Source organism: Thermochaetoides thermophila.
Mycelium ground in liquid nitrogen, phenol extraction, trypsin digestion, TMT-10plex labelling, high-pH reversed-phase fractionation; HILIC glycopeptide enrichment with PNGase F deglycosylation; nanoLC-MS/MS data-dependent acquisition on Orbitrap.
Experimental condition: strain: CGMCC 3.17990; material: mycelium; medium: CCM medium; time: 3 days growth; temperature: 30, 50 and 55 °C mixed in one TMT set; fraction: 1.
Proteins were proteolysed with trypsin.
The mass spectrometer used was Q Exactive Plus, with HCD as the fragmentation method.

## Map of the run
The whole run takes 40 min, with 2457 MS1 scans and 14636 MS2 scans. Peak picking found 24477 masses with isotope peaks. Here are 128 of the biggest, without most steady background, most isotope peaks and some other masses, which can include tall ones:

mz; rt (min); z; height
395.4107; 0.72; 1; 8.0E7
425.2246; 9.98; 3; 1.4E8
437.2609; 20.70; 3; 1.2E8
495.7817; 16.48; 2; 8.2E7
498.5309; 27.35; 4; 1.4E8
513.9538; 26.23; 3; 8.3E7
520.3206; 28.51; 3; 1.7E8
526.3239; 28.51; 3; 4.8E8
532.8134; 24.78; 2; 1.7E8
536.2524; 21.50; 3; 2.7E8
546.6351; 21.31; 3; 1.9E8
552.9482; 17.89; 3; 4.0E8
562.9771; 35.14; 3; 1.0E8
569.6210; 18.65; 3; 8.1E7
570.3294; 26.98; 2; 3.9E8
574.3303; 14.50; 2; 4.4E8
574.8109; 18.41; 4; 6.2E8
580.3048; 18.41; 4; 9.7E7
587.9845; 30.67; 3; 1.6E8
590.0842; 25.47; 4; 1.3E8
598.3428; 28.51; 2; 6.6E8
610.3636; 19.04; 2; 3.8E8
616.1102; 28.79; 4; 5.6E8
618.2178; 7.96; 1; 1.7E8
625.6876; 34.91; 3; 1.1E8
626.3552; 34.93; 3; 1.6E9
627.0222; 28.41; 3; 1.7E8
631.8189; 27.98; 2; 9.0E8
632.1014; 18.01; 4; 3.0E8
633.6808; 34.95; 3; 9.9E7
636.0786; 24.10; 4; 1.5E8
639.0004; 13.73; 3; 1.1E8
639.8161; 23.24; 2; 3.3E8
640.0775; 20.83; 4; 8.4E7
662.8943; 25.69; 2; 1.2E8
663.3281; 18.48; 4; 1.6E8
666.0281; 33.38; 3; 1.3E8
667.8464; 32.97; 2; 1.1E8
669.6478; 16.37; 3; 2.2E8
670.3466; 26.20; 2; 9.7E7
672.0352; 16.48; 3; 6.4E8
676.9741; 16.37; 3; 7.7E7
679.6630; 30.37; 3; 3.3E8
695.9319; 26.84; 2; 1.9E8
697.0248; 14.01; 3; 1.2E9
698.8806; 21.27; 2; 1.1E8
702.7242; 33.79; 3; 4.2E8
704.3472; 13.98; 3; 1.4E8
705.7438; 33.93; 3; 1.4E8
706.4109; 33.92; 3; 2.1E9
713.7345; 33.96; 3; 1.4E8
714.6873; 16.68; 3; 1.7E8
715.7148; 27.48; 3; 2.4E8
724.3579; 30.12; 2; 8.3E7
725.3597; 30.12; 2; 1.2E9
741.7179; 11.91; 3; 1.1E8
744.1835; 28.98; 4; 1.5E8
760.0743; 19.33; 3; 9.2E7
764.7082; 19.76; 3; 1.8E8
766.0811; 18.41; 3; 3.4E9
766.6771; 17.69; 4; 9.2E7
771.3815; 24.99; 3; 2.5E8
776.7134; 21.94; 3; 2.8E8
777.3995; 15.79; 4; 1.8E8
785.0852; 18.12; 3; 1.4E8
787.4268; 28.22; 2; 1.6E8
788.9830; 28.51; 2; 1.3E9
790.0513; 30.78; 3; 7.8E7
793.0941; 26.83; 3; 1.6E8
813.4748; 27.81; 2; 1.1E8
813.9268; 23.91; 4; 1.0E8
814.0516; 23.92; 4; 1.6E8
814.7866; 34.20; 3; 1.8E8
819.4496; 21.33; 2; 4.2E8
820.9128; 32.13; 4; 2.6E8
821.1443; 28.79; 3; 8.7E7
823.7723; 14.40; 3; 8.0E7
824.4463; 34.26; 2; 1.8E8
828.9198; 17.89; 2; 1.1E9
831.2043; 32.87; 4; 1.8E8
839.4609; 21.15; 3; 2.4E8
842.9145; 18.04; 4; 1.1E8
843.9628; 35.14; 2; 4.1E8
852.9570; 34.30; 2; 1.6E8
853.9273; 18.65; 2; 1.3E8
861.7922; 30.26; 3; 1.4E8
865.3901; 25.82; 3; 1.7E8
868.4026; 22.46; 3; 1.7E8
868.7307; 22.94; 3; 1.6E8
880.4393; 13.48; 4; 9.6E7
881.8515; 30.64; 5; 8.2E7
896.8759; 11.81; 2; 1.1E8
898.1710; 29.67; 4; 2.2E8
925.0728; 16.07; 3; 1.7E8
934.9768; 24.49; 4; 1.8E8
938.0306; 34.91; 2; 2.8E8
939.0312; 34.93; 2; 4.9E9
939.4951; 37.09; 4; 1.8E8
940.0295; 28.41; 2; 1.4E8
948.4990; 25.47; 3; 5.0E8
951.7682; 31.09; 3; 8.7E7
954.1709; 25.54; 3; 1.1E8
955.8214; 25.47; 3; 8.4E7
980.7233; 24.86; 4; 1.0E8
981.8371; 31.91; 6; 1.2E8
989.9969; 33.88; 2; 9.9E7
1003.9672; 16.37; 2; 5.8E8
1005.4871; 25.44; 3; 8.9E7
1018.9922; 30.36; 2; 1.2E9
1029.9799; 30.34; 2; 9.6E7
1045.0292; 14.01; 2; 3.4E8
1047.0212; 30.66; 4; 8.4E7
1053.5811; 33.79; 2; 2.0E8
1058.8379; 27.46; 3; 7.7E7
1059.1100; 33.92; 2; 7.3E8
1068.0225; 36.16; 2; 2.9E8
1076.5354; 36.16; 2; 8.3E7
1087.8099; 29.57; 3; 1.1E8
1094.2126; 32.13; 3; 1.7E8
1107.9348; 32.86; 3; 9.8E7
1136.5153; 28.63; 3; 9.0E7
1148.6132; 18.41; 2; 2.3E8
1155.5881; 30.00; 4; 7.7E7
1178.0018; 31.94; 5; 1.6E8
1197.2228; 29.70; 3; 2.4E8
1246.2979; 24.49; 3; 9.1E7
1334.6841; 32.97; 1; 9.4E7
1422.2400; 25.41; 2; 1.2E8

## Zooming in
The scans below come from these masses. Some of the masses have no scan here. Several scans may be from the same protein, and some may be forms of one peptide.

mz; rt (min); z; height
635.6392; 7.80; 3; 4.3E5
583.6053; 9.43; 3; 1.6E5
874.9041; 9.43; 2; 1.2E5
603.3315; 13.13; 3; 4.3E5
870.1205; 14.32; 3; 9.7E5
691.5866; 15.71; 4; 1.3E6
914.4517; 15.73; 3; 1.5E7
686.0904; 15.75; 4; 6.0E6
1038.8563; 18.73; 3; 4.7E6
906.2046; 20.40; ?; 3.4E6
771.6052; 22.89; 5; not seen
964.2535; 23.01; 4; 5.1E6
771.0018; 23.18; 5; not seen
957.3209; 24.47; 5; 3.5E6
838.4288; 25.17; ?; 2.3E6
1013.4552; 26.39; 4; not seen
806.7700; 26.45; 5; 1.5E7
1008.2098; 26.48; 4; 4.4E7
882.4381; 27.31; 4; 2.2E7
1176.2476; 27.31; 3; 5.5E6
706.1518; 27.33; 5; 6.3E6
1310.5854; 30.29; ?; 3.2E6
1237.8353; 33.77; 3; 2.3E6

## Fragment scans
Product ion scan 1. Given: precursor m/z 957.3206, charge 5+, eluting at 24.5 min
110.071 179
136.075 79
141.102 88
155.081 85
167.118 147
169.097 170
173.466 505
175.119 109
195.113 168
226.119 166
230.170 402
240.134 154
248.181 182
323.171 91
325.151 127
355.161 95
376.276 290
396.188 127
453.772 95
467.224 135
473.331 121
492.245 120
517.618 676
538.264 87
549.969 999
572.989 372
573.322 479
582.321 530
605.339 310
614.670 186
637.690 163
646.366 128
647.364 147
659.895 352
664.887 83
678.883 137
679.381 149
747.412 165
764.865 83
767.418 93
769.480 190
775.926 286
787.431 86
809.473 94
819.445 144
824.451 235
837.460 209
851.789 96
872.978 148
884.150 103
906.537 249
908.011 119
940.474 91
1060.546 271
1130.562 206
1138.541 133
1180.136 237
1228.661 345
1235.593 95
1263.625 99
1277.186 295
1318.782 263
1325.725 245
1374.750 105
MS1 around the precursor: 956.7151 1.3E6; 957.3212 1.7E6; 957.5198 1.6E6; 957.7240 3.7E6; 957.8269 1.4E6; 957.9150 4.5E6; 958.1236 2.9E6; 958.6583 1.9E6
Proposed sequence: (+229.16)-ALVQQHPPQQHGPPPPPPPPPPASNNLSELDPDRLPNHIK(+229.16) (prob. 0.90)
Identified fragments: 110.071 [imm(H)], 141.102 [PA-CO internal], 155.081 [GP internal], 167.118 [PP-CO internal], 169.097 [PA internal], 195.113 [PP internal], 226.119 [PQ internal], 230.170 [intact tag], 323.171 [PPQ internal], 376.276 [y1], 453.772 [b6++], 467.224 [PPASN internal], 517.618 [b12+++], 549.969 [b13+++], 582.321 [b14+++], 614.670 [b15+++], 659.895 [y9++], 678.883 [b10++], 679.381 [b17+++], 747.412 [b11++], 767.418 [b12-NH3++], 769.480 [b5], 775.926 [b12++], 819.445 [y20+++], 824.451 [b13++], 851.789 [y21+++], 872.978 [b14++], 884.150 [y22+++], 906.537 [b6], 1180.136 [y19++], 1228.661 [y20++], 1277.186 [y21++], 1318.782 [y9], 1325.725 [y22++]

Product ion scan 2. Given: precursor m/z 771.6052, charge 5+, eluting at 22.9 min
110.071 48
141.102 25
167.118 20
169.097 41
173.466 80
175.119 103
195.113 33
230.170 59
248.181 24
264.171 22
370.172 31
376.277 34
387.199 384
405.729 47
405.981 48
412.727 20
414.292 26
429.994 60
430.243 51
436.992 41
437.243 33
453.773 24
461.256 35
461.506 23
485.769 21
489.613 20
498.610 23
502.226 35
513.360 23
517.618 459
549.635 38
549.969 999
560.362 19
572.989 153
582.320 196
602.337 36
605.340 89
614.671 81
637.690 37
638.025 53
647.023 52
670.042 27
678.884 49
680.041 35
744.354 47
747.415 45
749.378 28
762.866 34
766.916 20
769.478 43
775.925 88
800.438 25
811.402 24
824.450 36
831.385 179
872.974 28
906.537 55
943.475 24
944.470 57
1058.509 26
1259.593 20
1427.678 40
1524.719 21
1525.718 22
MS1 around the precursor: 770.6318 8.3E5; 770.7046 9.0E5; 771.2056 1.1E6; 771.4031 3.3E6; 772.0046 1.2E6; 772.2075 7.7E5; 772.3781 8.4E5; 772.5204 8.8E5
Proposed sequence: (+229.16)-ALVQQHPPQQHGPPPPPPPPPPASNNLSELDPDR picked at isotope +3 (prob. 0.99)
Identified fragments: 110.071 [imm(H)], 141.102 [PA-CO internal], 167.118 [PP-CO internal], 169.097 [PA internal], 175.119 [y1], 195.113 [PP internal], 230.170 [intact tag], 370.172 [y3-NH3], 387.199 [y3], 414.292 [b2], 453.773 [b6++], 498.610 [b11+++], 502.226 [y4], 513.360 [b3], 517.618 [b12+++], 549.969 [b13+++], 582.320 [b14+++], 614.671 [b15+++], 647.023 [b16+++], 678.884 [b10++], 744.354 [y6], 747.415 [b11++], 762.866 [y14++], 766.916 [b12-H2O++], 769.478 [b5], 775.925 [b12++], 811.402 [y15++], 824.450 [b13++], 831.385 [y7], 872.974 [b14++], 906.537 [b6], 944.470 [y8], 1058.509 [y9], 1259.593 [y11], 1427.678 [y13], 1524.719 [y14], 1525.718 [y14 13C]

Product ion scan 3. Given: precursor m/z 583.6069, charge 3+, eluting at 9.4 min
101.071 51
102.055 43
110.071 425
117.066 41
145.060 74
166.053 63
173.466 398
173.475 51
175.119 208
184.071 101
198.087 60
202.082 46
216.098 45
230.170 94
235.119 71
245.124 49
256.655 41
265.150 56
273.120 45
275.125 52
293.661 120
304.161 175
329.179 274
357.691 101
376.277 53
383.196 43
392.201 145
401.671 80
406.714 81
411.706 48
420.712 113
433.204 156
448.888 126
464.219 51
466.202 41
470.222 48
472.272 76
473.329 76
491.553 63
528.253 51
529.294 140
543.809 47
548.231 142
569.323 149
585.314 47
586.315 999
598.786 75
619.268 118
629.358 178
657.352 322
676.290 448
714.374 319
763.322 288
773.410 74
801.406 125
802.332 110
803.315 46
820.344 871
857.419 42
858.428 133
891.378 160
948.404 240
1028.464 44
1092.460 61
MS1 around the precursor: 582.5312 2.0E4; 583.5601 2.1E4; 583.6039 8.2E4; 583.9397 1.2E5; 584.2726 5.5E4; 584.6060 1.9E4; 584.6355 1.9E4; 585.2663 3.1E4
Proposed sequence: (+229.16)-GAGGGGAGSGAGSGADEER (prob. 0.99)
Identified fragments: 102.055 [imm(E)], 117.066 [GS-CO internal], 145.060 [GS internal], 175.119 [y1], 184.071 [GSG-H2O internal], 198.087 [AGS-H2O internal], 202.082 [GSG internal], 216.098 [AGS internal], 230.170 [intact tag], 273.120 [GAGS internal], 304.161 [y2], 401.671 [y8-H2O++], 433.204 [y3], 472.272 [b4], 529.294 [b5], 548.231 [y4], 586.315 [b6], 619.268 [y5], 629.358 [a7], 657.352 [b7], 676.290 [y6], 714.374 [b8], 763.322 [y7], 773.410 [a9], 801.406 [b9], 802.332 [y8-H2O], 803.315 [y8-NH3], 820.344 [y8], 858.428 [b10], 891.378 [y9], 948.404 [y10], 1092.460 [y12]

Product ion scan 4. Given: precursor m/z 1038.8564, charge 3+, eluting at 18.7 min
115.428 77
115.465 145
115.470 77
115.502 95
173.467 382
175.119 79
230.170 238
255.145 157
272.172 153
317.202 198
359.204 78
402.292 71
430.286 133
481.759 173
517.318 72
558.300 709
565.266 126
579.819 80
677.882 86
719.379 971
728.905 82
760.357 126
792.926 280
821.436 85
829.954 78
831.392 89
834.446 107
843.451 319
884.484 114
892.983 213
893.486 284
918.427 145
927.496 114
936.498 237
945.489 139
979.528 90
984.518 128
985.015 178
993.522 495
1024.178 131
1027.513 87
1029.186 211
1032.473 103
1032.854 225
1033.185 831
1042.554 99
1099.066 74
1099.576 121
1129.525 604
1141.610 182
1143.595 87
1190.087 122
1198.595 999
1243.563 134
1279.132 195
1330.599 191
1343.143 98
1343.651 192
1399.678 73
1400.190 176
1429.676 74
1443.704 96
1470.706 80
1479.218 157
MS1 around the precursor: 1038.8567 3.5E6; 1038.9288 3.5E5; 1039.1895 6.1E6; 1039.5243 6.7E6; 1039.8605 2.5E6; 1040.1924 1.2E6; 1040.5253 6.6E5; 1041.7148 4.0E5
Proposed sequence: (+229.16)-SISSDSRPVPVTETVSNPNSASDQASPR (prob. 0.99)
Identified fragments: 175.119 [y1], 230.170 [intact tag], 255.145 [y2-NH3], 272.172 [y2], 317.202 [b1], 359.204 [y3], 402.292 [a2], 430.286 [b2], 481.759 [b7++], 517.318 [b3], 558.300 [y5], 565.266 [y11++], 579.819 [b9++], 677.882 [b11++], 719.379 [b5], 760.357 [y7], 792.926 [b13++], 831.392 [y8], 834.446 [b14-H2O++], 843.451 [b14++], 892.983 [b15++], 893.486 [b15++ 13C], 918.427 [y9], 927.496 [b16-H2O++], 936.498 [b16++], 945.489 [b7-NH3], 984.518 [b17-H2O++], 985.015 [b17-NH3++], 993.522 [b17++], 1032.473 [y10], 1032.854 [precursor-H2O+++], 1033.185 [precursor-NH3+++], 1099.066 [b19++], 1099.576 [b19++ 13C], 1129.525 [y11], 1141.610 [b9-NH3], 1190.087 [y23-NH3++], 1198.595 [y23++], 1243.563 [y12], 1279.132 [b23++], 1330.599 [y13], 1399.678 [y27++], 1400.190 [y27++ 13C], 1429.676 [y14]

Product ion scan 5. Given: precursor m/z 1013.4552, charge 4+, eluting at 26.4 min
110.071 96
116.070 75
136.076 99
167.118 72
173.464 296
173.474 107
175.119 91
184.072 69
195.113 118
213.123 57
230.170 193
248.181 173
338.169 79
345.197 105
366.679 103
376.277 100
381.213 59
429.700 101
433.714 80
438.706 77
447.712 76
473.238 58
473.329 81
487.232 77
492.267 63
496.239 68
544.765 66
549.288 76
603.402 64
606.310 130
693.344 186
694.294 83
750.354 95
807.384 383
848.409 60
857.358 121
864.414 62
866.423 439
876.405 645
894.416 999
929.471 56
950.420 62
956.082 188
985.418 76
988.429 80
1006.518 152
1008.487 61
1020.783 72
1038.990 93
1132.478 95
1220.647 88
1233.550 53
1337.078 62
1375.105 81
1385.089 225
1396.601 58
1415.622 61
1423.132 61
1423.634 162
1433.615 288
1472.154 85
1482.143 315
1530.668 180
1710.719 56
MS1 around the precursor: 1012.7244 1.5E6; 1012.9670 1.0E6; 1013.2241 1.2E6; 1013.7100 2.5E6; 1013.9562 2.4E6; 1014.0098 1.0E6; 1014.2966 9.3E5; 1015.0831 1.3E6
Proposed sequence: (+229.16)-DFGGSGGSPPPPPSGAQQFGHGAPSEYTFQYSNC(+57.02)TGR plus a sodium ion in place of a proton (+21.982 Da), site not determined (prob. 0.90)
Identified fragments: 110.071 [imm(H)], 136.076 [imm(Y)], 167.118 [PP-CO internal], 175.119 [y1], 195.113 [PP internal], 230.170 [intact tag], 345.197 [b1], 492.267 [b2], 549.288 [b3], 606.310 [b4], 693.344 [b5], 694.294 [y6], 807.384 [b7], 857.358 [y7], 866.423 [a8], 876.405 [b8-H2O], 894.416 [b8], 956.082 [y26+++], 985.418 [y8], 988.429 [y27+++], 1020.783 [y28+++], 1132.478 [y9], 1385.089 [y25++], 1396.601 [y11], 1433.615 [y26++], 1482.143 [y27++], 1530.668 [y28++]

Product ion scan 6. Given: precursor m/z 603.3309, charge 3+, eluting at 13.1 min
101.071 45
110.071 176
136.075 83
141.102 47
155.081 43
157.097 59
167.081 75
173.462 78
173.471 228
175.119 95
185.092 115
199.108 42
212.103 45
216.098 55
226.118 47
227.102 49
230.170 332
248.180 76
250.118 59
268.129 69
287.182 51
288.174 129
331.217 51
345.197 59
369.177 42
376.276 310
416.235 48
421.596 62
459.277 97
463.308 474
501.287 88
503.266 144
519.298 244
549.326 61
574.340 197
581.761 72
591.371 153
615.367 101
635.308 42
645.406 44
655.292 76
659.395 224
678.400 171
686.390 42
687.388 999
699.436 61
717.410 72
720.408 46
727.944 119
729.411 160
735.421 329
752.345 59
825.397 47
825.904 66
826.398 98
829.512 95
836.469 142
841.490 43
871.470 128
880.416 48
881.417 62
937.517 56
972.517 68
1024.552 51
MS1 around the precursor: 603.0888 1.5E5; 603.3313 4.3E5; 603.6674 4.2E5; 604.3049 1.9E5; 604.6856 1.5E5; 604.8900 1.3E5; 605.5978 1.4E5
Proposed sequence: (+229.16)-TTSPAPSTTGSQSK(+229.16) (prob. 0.99)
Identified fragments: 101.071 [imm(Q)], 157.097 [SP-CO internal], 167.081 [SP-H2O internal], 185.092 [SP internal], 216.098 [SQ internal], 230.170 [intact tag], 287.182 [y3-H2O++], 331.217 [b1], 376.276 [y1], 463.308 [y2], 501.287 [b3-H2O], 519.298 [b3], 574.340 [y3-NH3], 591.371 [y3], 659.395 [a5], 678.400 [y4], 687.388 [b5], 717.410 [y5-H2O], 735.421 [y5], 836.469 [y6], 871.470 [b7], 937.517 [y7], 972.517 [b8], 1024.552 [y8]

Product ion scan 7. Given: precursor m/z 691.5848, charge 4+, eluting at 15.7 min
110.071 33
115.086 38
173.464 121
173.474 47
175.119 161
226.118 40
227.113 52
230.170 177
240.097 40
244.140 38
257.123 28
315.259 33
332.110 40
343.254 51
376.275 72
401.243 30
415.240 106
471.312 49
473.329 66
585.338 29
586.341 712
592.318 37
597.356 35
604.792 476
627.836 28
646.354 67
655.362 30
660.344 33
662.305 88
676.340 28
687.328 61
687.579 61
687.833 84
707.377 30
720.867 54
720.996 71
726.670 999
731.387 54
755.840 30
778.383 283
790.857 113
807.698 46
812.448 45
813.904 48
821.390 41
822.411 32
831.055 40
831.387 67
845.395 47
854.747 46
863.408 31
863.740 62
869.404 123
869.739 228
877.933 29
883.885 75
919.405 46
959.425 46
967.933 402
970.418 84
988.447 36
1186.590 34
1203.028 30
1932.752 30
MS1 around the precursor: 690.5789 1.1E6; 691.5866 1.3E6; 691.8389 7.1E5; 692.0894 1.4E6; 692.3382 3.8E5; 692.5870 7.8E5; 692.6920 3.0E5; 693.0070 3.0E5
Proposed sequence: no peptide assigned

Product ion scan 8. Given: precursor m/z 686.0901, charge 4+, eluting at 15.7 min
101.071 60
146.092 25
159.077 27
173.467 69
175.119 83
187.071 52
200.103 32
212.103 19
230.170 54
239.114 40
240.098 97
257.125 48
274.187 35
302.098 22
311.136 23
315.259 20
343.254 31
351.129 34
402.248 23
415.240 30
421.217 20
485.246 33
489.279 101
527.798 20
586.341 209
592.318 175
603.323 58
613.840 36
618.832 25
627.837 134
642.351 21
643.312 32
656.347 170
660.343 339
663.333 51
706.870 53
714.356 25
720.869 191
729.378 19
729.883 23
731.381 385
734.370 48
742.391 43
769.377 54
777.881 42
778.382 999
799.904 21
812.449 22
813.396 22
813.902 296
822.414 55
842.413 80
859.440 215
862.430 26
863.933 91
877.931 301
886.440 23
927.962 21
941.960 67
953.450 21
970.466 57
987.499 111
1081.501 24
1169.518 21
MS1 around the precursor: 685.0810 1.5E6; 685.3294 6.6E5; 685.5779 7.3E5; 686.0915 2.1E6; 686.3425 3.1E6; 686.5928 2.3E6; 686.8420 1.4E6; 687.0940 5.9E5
Proposed sequence: (+229.16)-IGADSRPAGEAGEDAQQQAGNSQVR (prob. 0.99)
Identified fragments: 101.071 [imm(Q)], 159.077 [AD-CO internal], 175.119 [y1], 187.071 [AD internal], 200.103 [AQ internal], 230.170 [intact tag], 257.125 [QQ internal], 274.187 [y2], 302.098 [GED internal], 315.259 [a1], 343.254 [b1], 402.248 [y3], 415.240 [b6++], 421.217 [y8-H2O++], 485.246 [y9-H2O++], 489.279 [y4], 527.798 [b9++], 586.341 [b4], 592.318 [b10++], 603.323 [y5], 618.832 [b11-H2O++], 627.837 [b11++], 643.312 [y6-NH3], 656.347 [b12++], 660.343 [y6], 714.356 [y7-NH3], 720.869 [b13++], 731.381 [y7], 769.377 [b14-H2O++], 778.382 [b14++], 812.449 [b6-NH3], 813.902 [b15++], 842.413 [y8-NH3], 859.440 [y8], 877.931 [b16++], 941.960 [b17++], 970.466 [y9-NH3], 987.499 [y9]

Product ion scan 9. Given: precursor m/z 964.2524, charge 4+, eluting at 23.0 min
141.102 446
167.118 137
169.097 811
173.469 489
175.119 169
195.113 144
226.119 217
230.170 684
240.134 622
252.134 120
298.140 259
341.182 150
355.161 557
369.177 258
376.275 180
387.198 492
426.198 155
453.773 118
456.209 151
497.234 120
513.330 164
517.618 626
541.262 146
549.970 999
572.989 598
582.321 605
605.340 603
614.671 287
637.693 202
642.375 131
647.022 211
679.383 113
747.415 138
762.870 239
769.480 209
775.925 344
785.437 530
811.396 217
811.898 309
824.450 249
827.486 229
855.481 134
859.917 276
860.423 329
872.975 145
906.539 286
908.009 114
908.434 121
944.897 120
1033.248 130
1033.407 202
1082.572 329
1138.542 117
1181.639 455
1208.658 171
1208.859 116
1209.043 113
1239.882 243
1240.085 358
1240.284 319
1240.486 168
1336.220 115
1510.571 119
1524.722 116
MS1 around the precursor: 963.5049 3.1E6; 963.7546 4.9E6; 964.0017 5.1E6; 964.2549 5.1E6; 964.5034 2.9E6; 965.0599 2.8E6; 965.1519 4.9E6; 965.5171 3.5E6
Proposed sequence: (+229.16)-ALVQQHPPQQHGPPPPPPPPPPASNNLSELDPDR picked at isotope +3 (prob. 0.90)
Identified fragments: 175.119 [y1], 230.170 [intact tag], 252.134 [GPP internal], 387.198 [y3], 453.773 [b6++], 517.618 [b12+++], 549.970 [b13+++], 582.321 [b14+++], 614.671 [b15+++], 647.022 [b16+++], 747.415 [b11++], 762.870 [y14++], 769.480 [b5], 775.925 [b12++], 811.396 [y15++], 811.898 [y15++ 13C], 824.450 [b13++], 859.917 [y16++], 860.423 [y16++ 13C], 872.975 [b14++], 906.539 [b6], 1524.722 [y14]

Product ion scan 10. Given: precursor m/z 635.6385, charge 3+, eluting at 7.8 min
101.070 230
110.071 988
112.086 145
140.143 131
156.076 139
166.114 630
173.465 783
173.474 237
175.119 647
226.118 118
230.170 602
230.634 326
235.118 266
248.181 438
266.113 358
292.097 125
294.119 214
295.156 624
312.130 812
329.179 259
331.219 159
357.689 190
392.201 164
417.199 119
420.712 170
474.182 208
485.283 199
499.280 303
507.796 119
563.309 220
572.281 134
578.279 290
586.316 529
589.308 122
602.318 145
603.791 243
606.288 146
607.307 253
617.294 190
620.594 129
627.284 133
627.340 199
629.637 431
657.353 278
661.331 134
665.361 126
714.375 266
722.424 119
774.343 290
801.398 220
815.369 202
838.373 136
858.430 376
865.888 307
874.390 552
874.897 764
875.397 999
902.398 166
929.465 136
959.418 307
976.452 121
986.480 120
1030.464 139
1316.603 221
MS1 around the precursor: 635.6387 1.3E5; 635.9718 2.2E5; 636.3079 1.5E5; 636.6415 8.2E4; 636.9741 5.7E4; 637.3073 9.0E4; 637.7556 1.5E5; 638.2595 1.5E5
Relative to scan 3, this peptide measures about 156.09 Da heavier. Recurring here: that scan's b6, b7, b8, b9, b10 and y1. Moved by the same mass: that scan's y3 to 589.308 (y4 here), y8 to 976.452 (y9 here).
Proposed sequence: (+229.16)-GAGGGGAGSGAGSGADEERR (prob. 0.99)
Identified fragments: 112.086 [imm(R-NH3)], 166.114 [y2++], 175.119 [y1], 230.170 [intact tag], 230.634 [y3++], 295.156 [y4++], 331.219 [y2], 572.281 [y4-NH3], 586.316 [b6], 589.308 [y4], 629.637 [precursor-H2O+++], 657.353 [b7], 714.375 [b8], 774.343 [y18++], 801.398 [b9], 815.369 [y7-NH3], 858.430 [b10], 865.888 [b19++], 902.398 [y8-NH3], 929.465 [b11], 959.418 [y9-NH3], 976.452 [y9], 986.480 [b12], 1030.464 [y10-NH3], 1316.603 [b16]

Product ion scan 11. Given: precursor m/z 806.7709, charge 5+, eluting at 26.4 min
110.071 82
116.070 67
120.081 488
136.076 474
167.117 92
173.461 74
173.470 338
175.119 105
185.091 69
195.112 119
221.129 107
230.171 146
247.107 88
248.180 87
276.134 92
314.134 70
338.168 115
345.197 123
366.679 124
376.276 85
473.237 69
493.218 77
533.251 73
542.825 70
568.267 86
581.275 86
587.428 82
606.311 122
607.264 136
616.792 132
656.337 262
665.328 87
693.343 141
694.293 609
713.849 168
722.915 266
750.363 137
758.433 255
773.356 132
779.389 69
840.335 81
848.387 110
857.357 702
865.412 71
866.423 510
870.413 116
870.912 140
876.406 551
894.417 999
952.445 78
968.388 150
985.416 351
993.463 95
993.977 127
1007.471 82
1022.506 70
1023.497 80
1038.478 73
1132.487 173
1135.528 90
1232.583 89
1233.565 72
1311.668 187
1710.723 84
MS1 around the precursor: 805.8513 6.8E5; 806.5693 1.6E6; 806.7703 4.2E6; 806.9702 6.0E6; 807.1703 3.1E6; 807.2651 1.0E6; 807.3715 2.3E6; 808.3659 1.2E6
Proposed sequence: (+229.16)-DFGGSGGSPPPPPSGAQQFGHGAPSEYTFQYSNC(+57.02)TGR picked at isotope +1 (prob. 0.85)
Identified fragments: 110.071 [imm(H)], 120.081 [imm(F)], 136.076 [imm(Y)], 167.117 [PP-CO internal], 175.119 [y1], 185.091 [SP internal], 195.112 [PP internal], 230.171 [intact tag], 276.134 [QF internal], 314.134 [PSE internal], 345.197 [b1], 493.218 [y4], 606.311 [b4], 607.264 [y5], 693.343 [b5], 694.293 [y6], 750.363 [b6], 840.335 [y7-NH3], 857.357 [y7], 866.423 [a8], 876.406 [b8-H2O], 894.417 [b8], 968.388 [y8-NH3], 985.416 [y8], 1132.487 [y9]

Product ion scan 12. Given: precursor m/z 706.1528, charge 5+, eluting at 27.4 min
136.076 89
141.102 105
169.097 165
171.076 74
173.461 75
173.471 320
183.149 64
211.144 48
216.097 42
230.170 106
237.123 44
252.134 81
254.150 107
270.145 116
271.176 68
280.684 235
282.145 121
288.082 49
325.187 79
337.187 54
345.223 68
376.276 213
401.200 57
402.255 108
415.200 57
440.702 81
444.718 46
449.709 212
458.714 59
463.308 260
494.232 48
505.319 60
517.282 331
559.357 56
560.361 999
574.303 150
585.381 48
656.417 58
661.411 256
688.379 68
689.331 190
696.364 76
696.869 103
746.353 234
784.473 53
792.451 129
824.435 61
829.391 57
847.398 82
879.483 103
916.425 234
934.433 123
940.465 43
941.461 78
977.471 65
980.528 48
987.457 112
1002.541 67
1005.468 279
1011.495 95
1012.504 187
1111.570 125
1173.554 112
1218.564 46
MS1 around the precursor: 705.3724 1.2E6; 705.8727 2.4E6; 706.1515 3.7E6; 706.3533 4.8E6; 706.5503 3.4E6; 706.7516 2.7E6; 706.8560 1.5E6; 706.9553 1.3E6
Proposed sequence: (+229.16)-TAN(+0.98)GN(+0.98)GTSAPAPATYTVDSNTPLNTSMTPSK(+229.16) (prob. 0.98)
Identified fragments: 136.076 [imm(Y)], 141.102 [AP-CO internal], 169.097 [AP internal], 183.149 [PL-CO internal], 211.144 [PL internal], 216.097 [NT internal], 230.170 [intact tag], 252.134 [PAT-H2O internal], 270.145 [PAT internal], 280.684 [y3++], 288.082 [N(+0.98)GN(+0.98) internal], 325.187 [PLN internal], 337.187 [APAP internal], 376.276 [y1], 402.255 [b2], 463.308 [y2], 517.282 [b3], 560.361 [y3], 574.303 [b4], 661.411 [y4], 689.331 [b5], 746.353 [b6], 792.451 [y5], 829.391 [b7-H2O], 847.398 [b7], 879.483 [y6], 916.425 [b8-H2O], 934.433 [b8], 977.471 [a9], 980.528 [y7], 987.457 [b9-H2O], 1005.468 [b9], 1173.554 [b11]

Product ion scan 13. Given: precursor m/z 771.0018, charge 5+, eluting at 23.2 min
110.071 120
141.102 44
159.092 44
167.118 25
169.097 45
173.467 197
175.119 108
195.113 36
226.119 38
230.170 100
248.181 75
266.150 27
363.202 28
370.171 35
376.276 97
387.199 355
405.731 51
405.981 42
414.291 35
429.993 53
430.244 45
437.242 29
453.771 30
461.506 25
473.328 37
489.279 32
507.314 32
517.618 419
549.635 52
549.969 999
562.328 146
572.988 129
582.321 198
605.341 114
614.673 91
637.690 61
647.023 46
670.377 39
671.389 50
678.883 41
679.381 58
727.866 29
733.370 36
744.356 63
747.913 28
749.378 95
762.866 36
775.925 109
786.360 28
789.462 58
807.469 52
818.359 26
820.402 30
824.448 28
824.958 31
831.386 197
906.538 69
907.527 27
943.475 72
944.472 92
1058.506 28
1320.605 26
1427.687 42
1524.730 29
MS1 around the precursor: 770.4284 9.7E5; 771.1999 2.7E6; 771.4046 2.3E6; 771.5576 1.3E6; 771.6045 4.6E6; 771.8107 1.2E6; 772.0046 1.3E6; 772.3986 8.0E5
Relative to scan 1, this peptide measures about 931.59 Da lighter. Recurring here: scan 1's b6++, b10++, b12++, b12+++, b13++, b13+++, b14+++ and b15+++. Moved by the same mass, divided by the ion's charge: that scan's y9 to 387.199 (y3 here), y20++ to 762.866 (y14++ here).
Proposed sequence: (+229.16)-ALVQQHPPQQHGPPPPPPPPPPASNNLSELDPDR (prob. 0.99)
Identified fragments: 110.071 [imm(H)], 141.102 [PA-CO internal], 167.118 [PP-CO internal], 169.097 [PA internal], 175.119 [y1], 195.113 [PP internal], 226.119 [PQ internal], 230.170 [intact tag], 266.150 [PPA internal], 363.202 [PPPA internal], 370.171 [y3-NH3], 387.199 [y3], 414.291 [b2], 453.771 [b6++], 517.618 [b12+++], 549.969 [b13+++], 582.321 [b14+++], 614.673 [b15+++], 647.023 [b16+++], 670.377 [b10-NH3++], 678.883 [b10++], 679.381 [b10++ 13C], 744.356 [y6], 762.866 [y14++], 775.925 [b12++], 824.448 [b13++], 831.386 [y7], 906.538 [b6], 944.472 [y8], 1058.506 [y9], 1427.687 [y13], 1524.730 [y14]

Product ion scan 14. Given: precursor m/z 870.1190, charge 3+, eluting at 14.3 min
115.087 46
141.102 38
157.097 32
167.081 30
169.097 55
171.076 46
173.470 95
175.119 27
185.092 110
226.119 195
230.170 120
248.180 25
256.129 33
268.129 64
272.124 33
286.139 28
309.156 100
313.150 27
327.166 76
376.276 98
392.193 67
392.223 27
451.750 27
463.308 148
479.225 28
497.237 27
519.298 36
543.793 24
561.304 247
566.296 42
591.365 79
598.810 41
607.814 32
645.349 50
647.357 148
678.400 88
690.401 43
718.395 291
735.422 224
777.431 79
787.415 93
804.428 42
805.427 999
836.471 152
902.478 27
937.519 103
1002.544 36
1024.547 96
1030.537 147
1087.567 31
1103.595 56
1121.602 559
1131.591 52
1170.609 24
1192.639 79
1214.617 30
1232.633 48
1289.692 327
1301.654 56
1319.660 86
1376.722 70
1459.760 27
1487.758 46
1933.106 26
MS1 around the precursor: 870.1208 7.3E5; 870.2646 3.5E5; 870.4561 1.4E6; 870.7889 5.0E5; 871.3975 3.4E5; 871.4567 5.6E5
Compared with scan 6, this peptide measures about 800.36 Da heavier. The peaks in common include scan 6's y1, y2, y3, y4, y5, y6, y7 and y8. Moved by the same mass: that scan's b1 to 1131.591 (b9 here), b5 to 1487.758 (b13 here).
Proposed sequence: (+229.16)-TTSQASPQTTSPAPSTTGSQSK(+229.16) (prob. 0.99)
Identified fragments: 141.102 [PA-CO internal], 157.097 [SP-CO internal], 167.081 [SP-H2O internal], 169.097 [PA internal], 185.092 [SP internal], 226.119 [PQ internal], 230.170 [intact tag], 256.129 [ASP internal], 268.129 [TSP-H2O internal], 286.139 [TSP internal], 309.156 [PQT-H2O internal], 313.150 [SPQ internal], 327.166 [PQT internal], 376.276 [y1], 463.308 [y2], 519.298 [b3], 561.304 [y9++], 591.365 [y3], 645.349 [y11++], 647.357 [b4], 678.400 [y4], 690.401 [a5], 718.395 [b5], 735.422 [y5], 777.431 [a6], 787.415 [b6-H2O], 805.427 [b6], 836.471 [y6], 902.478 [b7], 937.519 [y7], 1002.544 [a8], 1024.547 [y8], 1030.537 [b8], 1103.595 [y9-H2O], 1121.602 [y9], 1131.591 [b9], 1192.639 [y10], 1214.617 [b10-H2O], 1232.633 [b10], 1289.692 [y11], 1301.654 [b11-H2O], 1319.660 [b11], 1376.722 [y12], 1459.760 [y13-H2O], 1487.758 [b13]

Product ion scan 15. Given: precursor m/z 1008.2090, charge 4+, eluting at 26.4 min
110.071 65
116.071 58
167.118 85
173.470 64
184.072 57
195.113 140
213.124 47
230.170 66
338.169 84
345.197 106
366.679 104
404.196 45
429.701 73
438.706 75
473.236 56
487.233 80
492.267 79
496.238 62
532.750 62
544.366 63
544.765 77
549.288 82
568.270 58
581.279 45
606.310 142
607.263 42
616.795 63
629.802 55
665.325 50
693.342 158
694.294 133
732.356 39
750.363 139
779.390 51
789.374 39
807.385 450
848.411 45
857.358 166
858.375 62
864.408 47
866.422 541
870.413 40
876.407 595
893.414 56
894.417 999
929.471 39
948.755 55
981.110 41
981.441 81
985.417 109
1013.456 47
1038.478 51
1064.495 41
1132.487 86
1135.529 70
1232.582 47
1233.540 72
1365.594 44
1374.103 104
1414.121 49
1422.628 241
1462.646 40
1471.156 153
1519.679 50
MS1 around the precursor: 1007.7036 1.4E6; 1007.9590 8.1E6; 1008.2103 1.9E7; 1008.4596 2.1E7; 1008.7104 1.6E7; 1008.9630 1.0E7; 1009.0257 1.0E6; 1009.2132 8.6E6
Proposed sequence: (+229.16)-DFGGSGGSPPPPPSGAQQFGHGAPSEYTFQYSNC(+57.02)TGR picked at isotope +1 (prob. 0.99)
Identified fragments: 110.071 [imm(H)], 167.118 [PP-CO internal], 195.113 [PP internal], 230.170 [intact tag], 345.197 [b1], 404.196 [QQF internal], 492.267 [b2], 549.288 [b3], 606.310 [b4], 607.263 [y5], 693.342 [b5], 694.294 [y6], 732.356 [b6-H2O], 750.363 [b6], 779.390 [a7], 789.374 [b7-H2O], 807.385 [b7], 857.358 [y7], 866.422 [a8], 876.407 [b8-H2O], 894.417 [b8], 948.755 [y26+++], 981.110 [y27+++], 981.441 [y27+++ 13C], 985.417 [y8], 1013.456 [y28+++], 1132.487 [y9], 1233.540 [y10], 1365.594 [y25-NH3++], 1374.103 [y25++], 1414.121 [y26-NH3++], 1422.628 [y26++], 1462.646 [y27-NH3++], 1471.156 [y27++], 1519.679 [y28++]

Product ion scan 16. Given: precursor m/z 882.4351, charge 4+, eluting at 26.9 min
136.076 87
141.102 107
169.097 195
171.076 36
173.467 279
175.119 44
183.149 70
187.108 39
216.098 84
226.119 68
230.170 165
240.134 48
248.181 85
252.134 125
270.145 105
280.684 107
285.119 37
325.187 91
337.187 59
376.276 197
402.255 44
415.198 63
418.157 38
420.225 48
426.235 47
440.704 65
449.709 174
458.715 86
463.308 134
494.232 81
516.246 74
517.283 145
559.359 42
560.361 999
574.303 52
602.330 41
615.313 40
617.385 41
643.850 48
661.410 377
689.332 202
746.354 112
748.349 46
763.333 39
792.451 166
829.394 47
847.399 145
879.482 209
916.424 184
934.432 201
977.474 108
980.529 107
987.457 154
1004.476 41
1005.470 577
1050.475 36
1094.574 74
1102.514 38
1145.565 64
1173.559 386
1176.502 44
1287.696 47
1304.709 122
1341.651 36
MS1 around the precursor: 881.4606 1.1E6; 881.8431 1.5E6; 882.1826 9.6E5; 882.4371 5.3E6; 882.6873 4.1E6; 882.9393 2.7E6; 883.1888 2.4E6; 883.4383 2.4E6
Same neutral mass as scan 12, at another charge and at about the same time. The peaks in common include scan 12's y1, y2, y3, y3++, y4, y5, y6 and y7.
Proposed sequence: (+229.16)-TAN(+0.98)GN(+0.98)GTSAPAPATYTVDSNTPLNTSMTPSK(+229.16) (prob. 0.98)
Identified fragments: 136.076 [imm(Y)], 141.102 [AP-CO internal], 169.097 [AP internal], 216.098 [NT internal], 230.170 [intact tag], 240.134 [APA internal], 252.134 [PAT-H2O internal], 270.145 [PAT internal], 280.684 [y3++], 325.187 [PLN internal], 337.187 [APAP internal], 376.276 [y1], 402.255 [b2], 418.157 [DSNT internal], 426.235 [NTPL internal], 463.308 [y2], 517.283 [b3], 560.361 [y3], 574.303 [b4], 643.850 [y10-H2O++], 661.410 [y4], 689.332 [b5], 746.354 [b6], 792.451 [y5], 829.394 [b7-H2O], 847.399 [b7], 879.482 [y6], 916.424 [b8-H2O], 934.432 [b8], 977.474 [a9], 980.529 [y7], 987.457 [b9-H2O], 1005.470 [b9], 1094.574 [y8], 1102.514 [b10], 1145.565 [a11], 1173.559 [b11], 1304.709 [y10], 1341.651 [b13]

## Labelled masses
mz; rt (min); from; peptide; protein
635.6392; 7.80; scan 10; (+229.16)-GAGGGGAGSGAGSGADEERR; Vacuolar protein sorting-associated protein 74 (G0S2I8)
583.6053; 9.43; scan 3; (+229.16)-GAGGGGAGSGAGSGADEER; Vacuolar protein sorting-associated protein 74 (G0S2I8)
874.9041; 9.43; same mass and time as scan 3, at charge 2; (+229.16)-GAGGGGAGSGAGSGADEER; Vacuolar protein sorting-associated protein 74 (G0S2I8)
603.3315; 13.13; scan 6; (+229.16)-TTSPAPSTTGSQSK(+229.16); HTH La-type RNA-binding domain-containing protein (G0S0G5)
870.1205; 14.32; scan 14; (+229.16)-TTSQASPQTTSPAPSTTGSQSK(+229.16); HTH La-type RNA-binding domain-containing protein (G0S0G5)
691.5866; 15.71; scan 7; not assigned; -
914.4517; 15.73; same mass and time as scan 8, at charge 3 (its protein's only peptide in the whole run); (+229.16)-IGADSRPAGEAGEDAQQQAGNSQVR; Autophagy-related protein 13 (G0SAH5) (rests on one peptide)
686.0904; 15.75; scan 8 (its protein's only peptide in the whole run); (+229.16)-IGADSRPAGEAGEDAQQQAGNSQVR; Autophagy-related protein 13 (G0SAH5) (rests on one peptide)
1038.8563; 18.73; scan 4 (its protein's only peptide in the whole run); (+229.16)-SISSDSRPVPVTETVSNPNSASDQASPR; GTPase-activator protein for rho-like GTPases-like protein (G0SCH7) (rests on one peptide)
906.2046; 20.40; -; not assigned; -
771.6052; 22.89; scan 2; (+229.16)-ALVQQHPPQQHGPPPPPPPPPPASNNLSELDPDR picked at isotope +3; Putative transcriptional repressor protein (G0SHJ3)
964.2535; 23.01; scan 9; (+229.16)-ALVQQHPPQQHGPPPPPPPPPPASNNLSELDPDR picked at isotope +3; Putative transcriptional repressor protein (G0SHJ3)
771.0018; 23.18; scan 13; (+229.16)-ALVQQHPPQQHGPPPPPPPPPPASNNLSELDPDR; Putative transcriptional repressor protein (G0SHJ3)
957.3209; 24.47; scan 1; (+229.16)-ALVQQHPPQQHGPPPPPPPPPPASNNLSELDPDRLPNHIK(+229.16); Putative transcriptional repressor protein (G0SHJ3)
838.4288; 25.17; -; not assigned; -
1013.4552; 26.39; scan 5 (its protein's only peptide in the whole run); (+229.16)-DFGGSGGSPPPPPSGAQQFGHGAPSEYTFQYSNC(+57.02)TGR + a sodium ion in place of a proton (+21.982 Da) (site open); Peptidase C14 caspase domain-containing protein (G0SI51) (rests on one peptide)
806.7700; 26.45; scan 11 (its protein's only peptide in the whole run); (+229.16)-DFGGSGGSPPPPPSGAQQFGHGAPSEYTFQYSNC(+57.02)TGR picked at isotope +1; Peptidase C14 caspase domain-containing protein (G0SI51) (rests on one peptide)
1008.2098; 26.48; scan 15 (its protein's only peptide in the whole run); (+229.16)-DFGGSGGSPPPPPSGAQQFGHGAPSEYTFQYSNC(+57.02)TGR picked at isotope +1; Peptidase C14 caspase domain-containing protein (G0SI51) (rests on one peptide)
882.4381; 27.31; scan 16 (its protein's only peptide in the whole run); (+229.16)-TAN(+0.98)GN(+0.98)GTSAPAPATYTVDSNTPLNTSMTPSK(+229.16); Arginase (G0SB67) (rests on one peptide)
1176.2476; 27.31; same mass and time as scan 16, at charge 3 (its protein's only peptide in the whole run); (+229.16)-TAN(+0.98)GN(+0.98)GTSAPAPATYTVDSNTPLNTSMTPSK(+229.16); Arginase (G0SB67) (rests on one peptide)
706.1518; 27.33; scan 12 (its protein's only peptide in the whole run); (+229.16)-TAN(+0.98)GN(+0.98)GTSAPAPATYTVDSNTPLNTSMTPSK(+229.16); Arginase (G0SB67) (rests on one peptide)
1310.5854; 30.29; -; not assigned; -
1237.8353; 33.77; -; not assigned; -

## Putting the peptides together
- Scans 1, 2, 9 and 13: 2 peptides of Putative transcriptional repressor protein (CTHT_0070220, G0SHJ3, Chaetomium thermophilum). These scans cover residues 245-284 of its 624 residues.
- Scans 3 and 10: 2 peptides of Vacuolar protein sorting-associated protein 74 (CTHT_0017380, G0S2I8, Chaetomium thermophilum). These scans cover residues 14-33 of its 350 residues.
- Scans 6 and 14: 2 peptides of HTH La-type RNA-binding domain-containing protein (CTHT_0009940, G0S0G5, Chaetomium thermophilum). These scans cover residues 17-38 of its 1051 residues.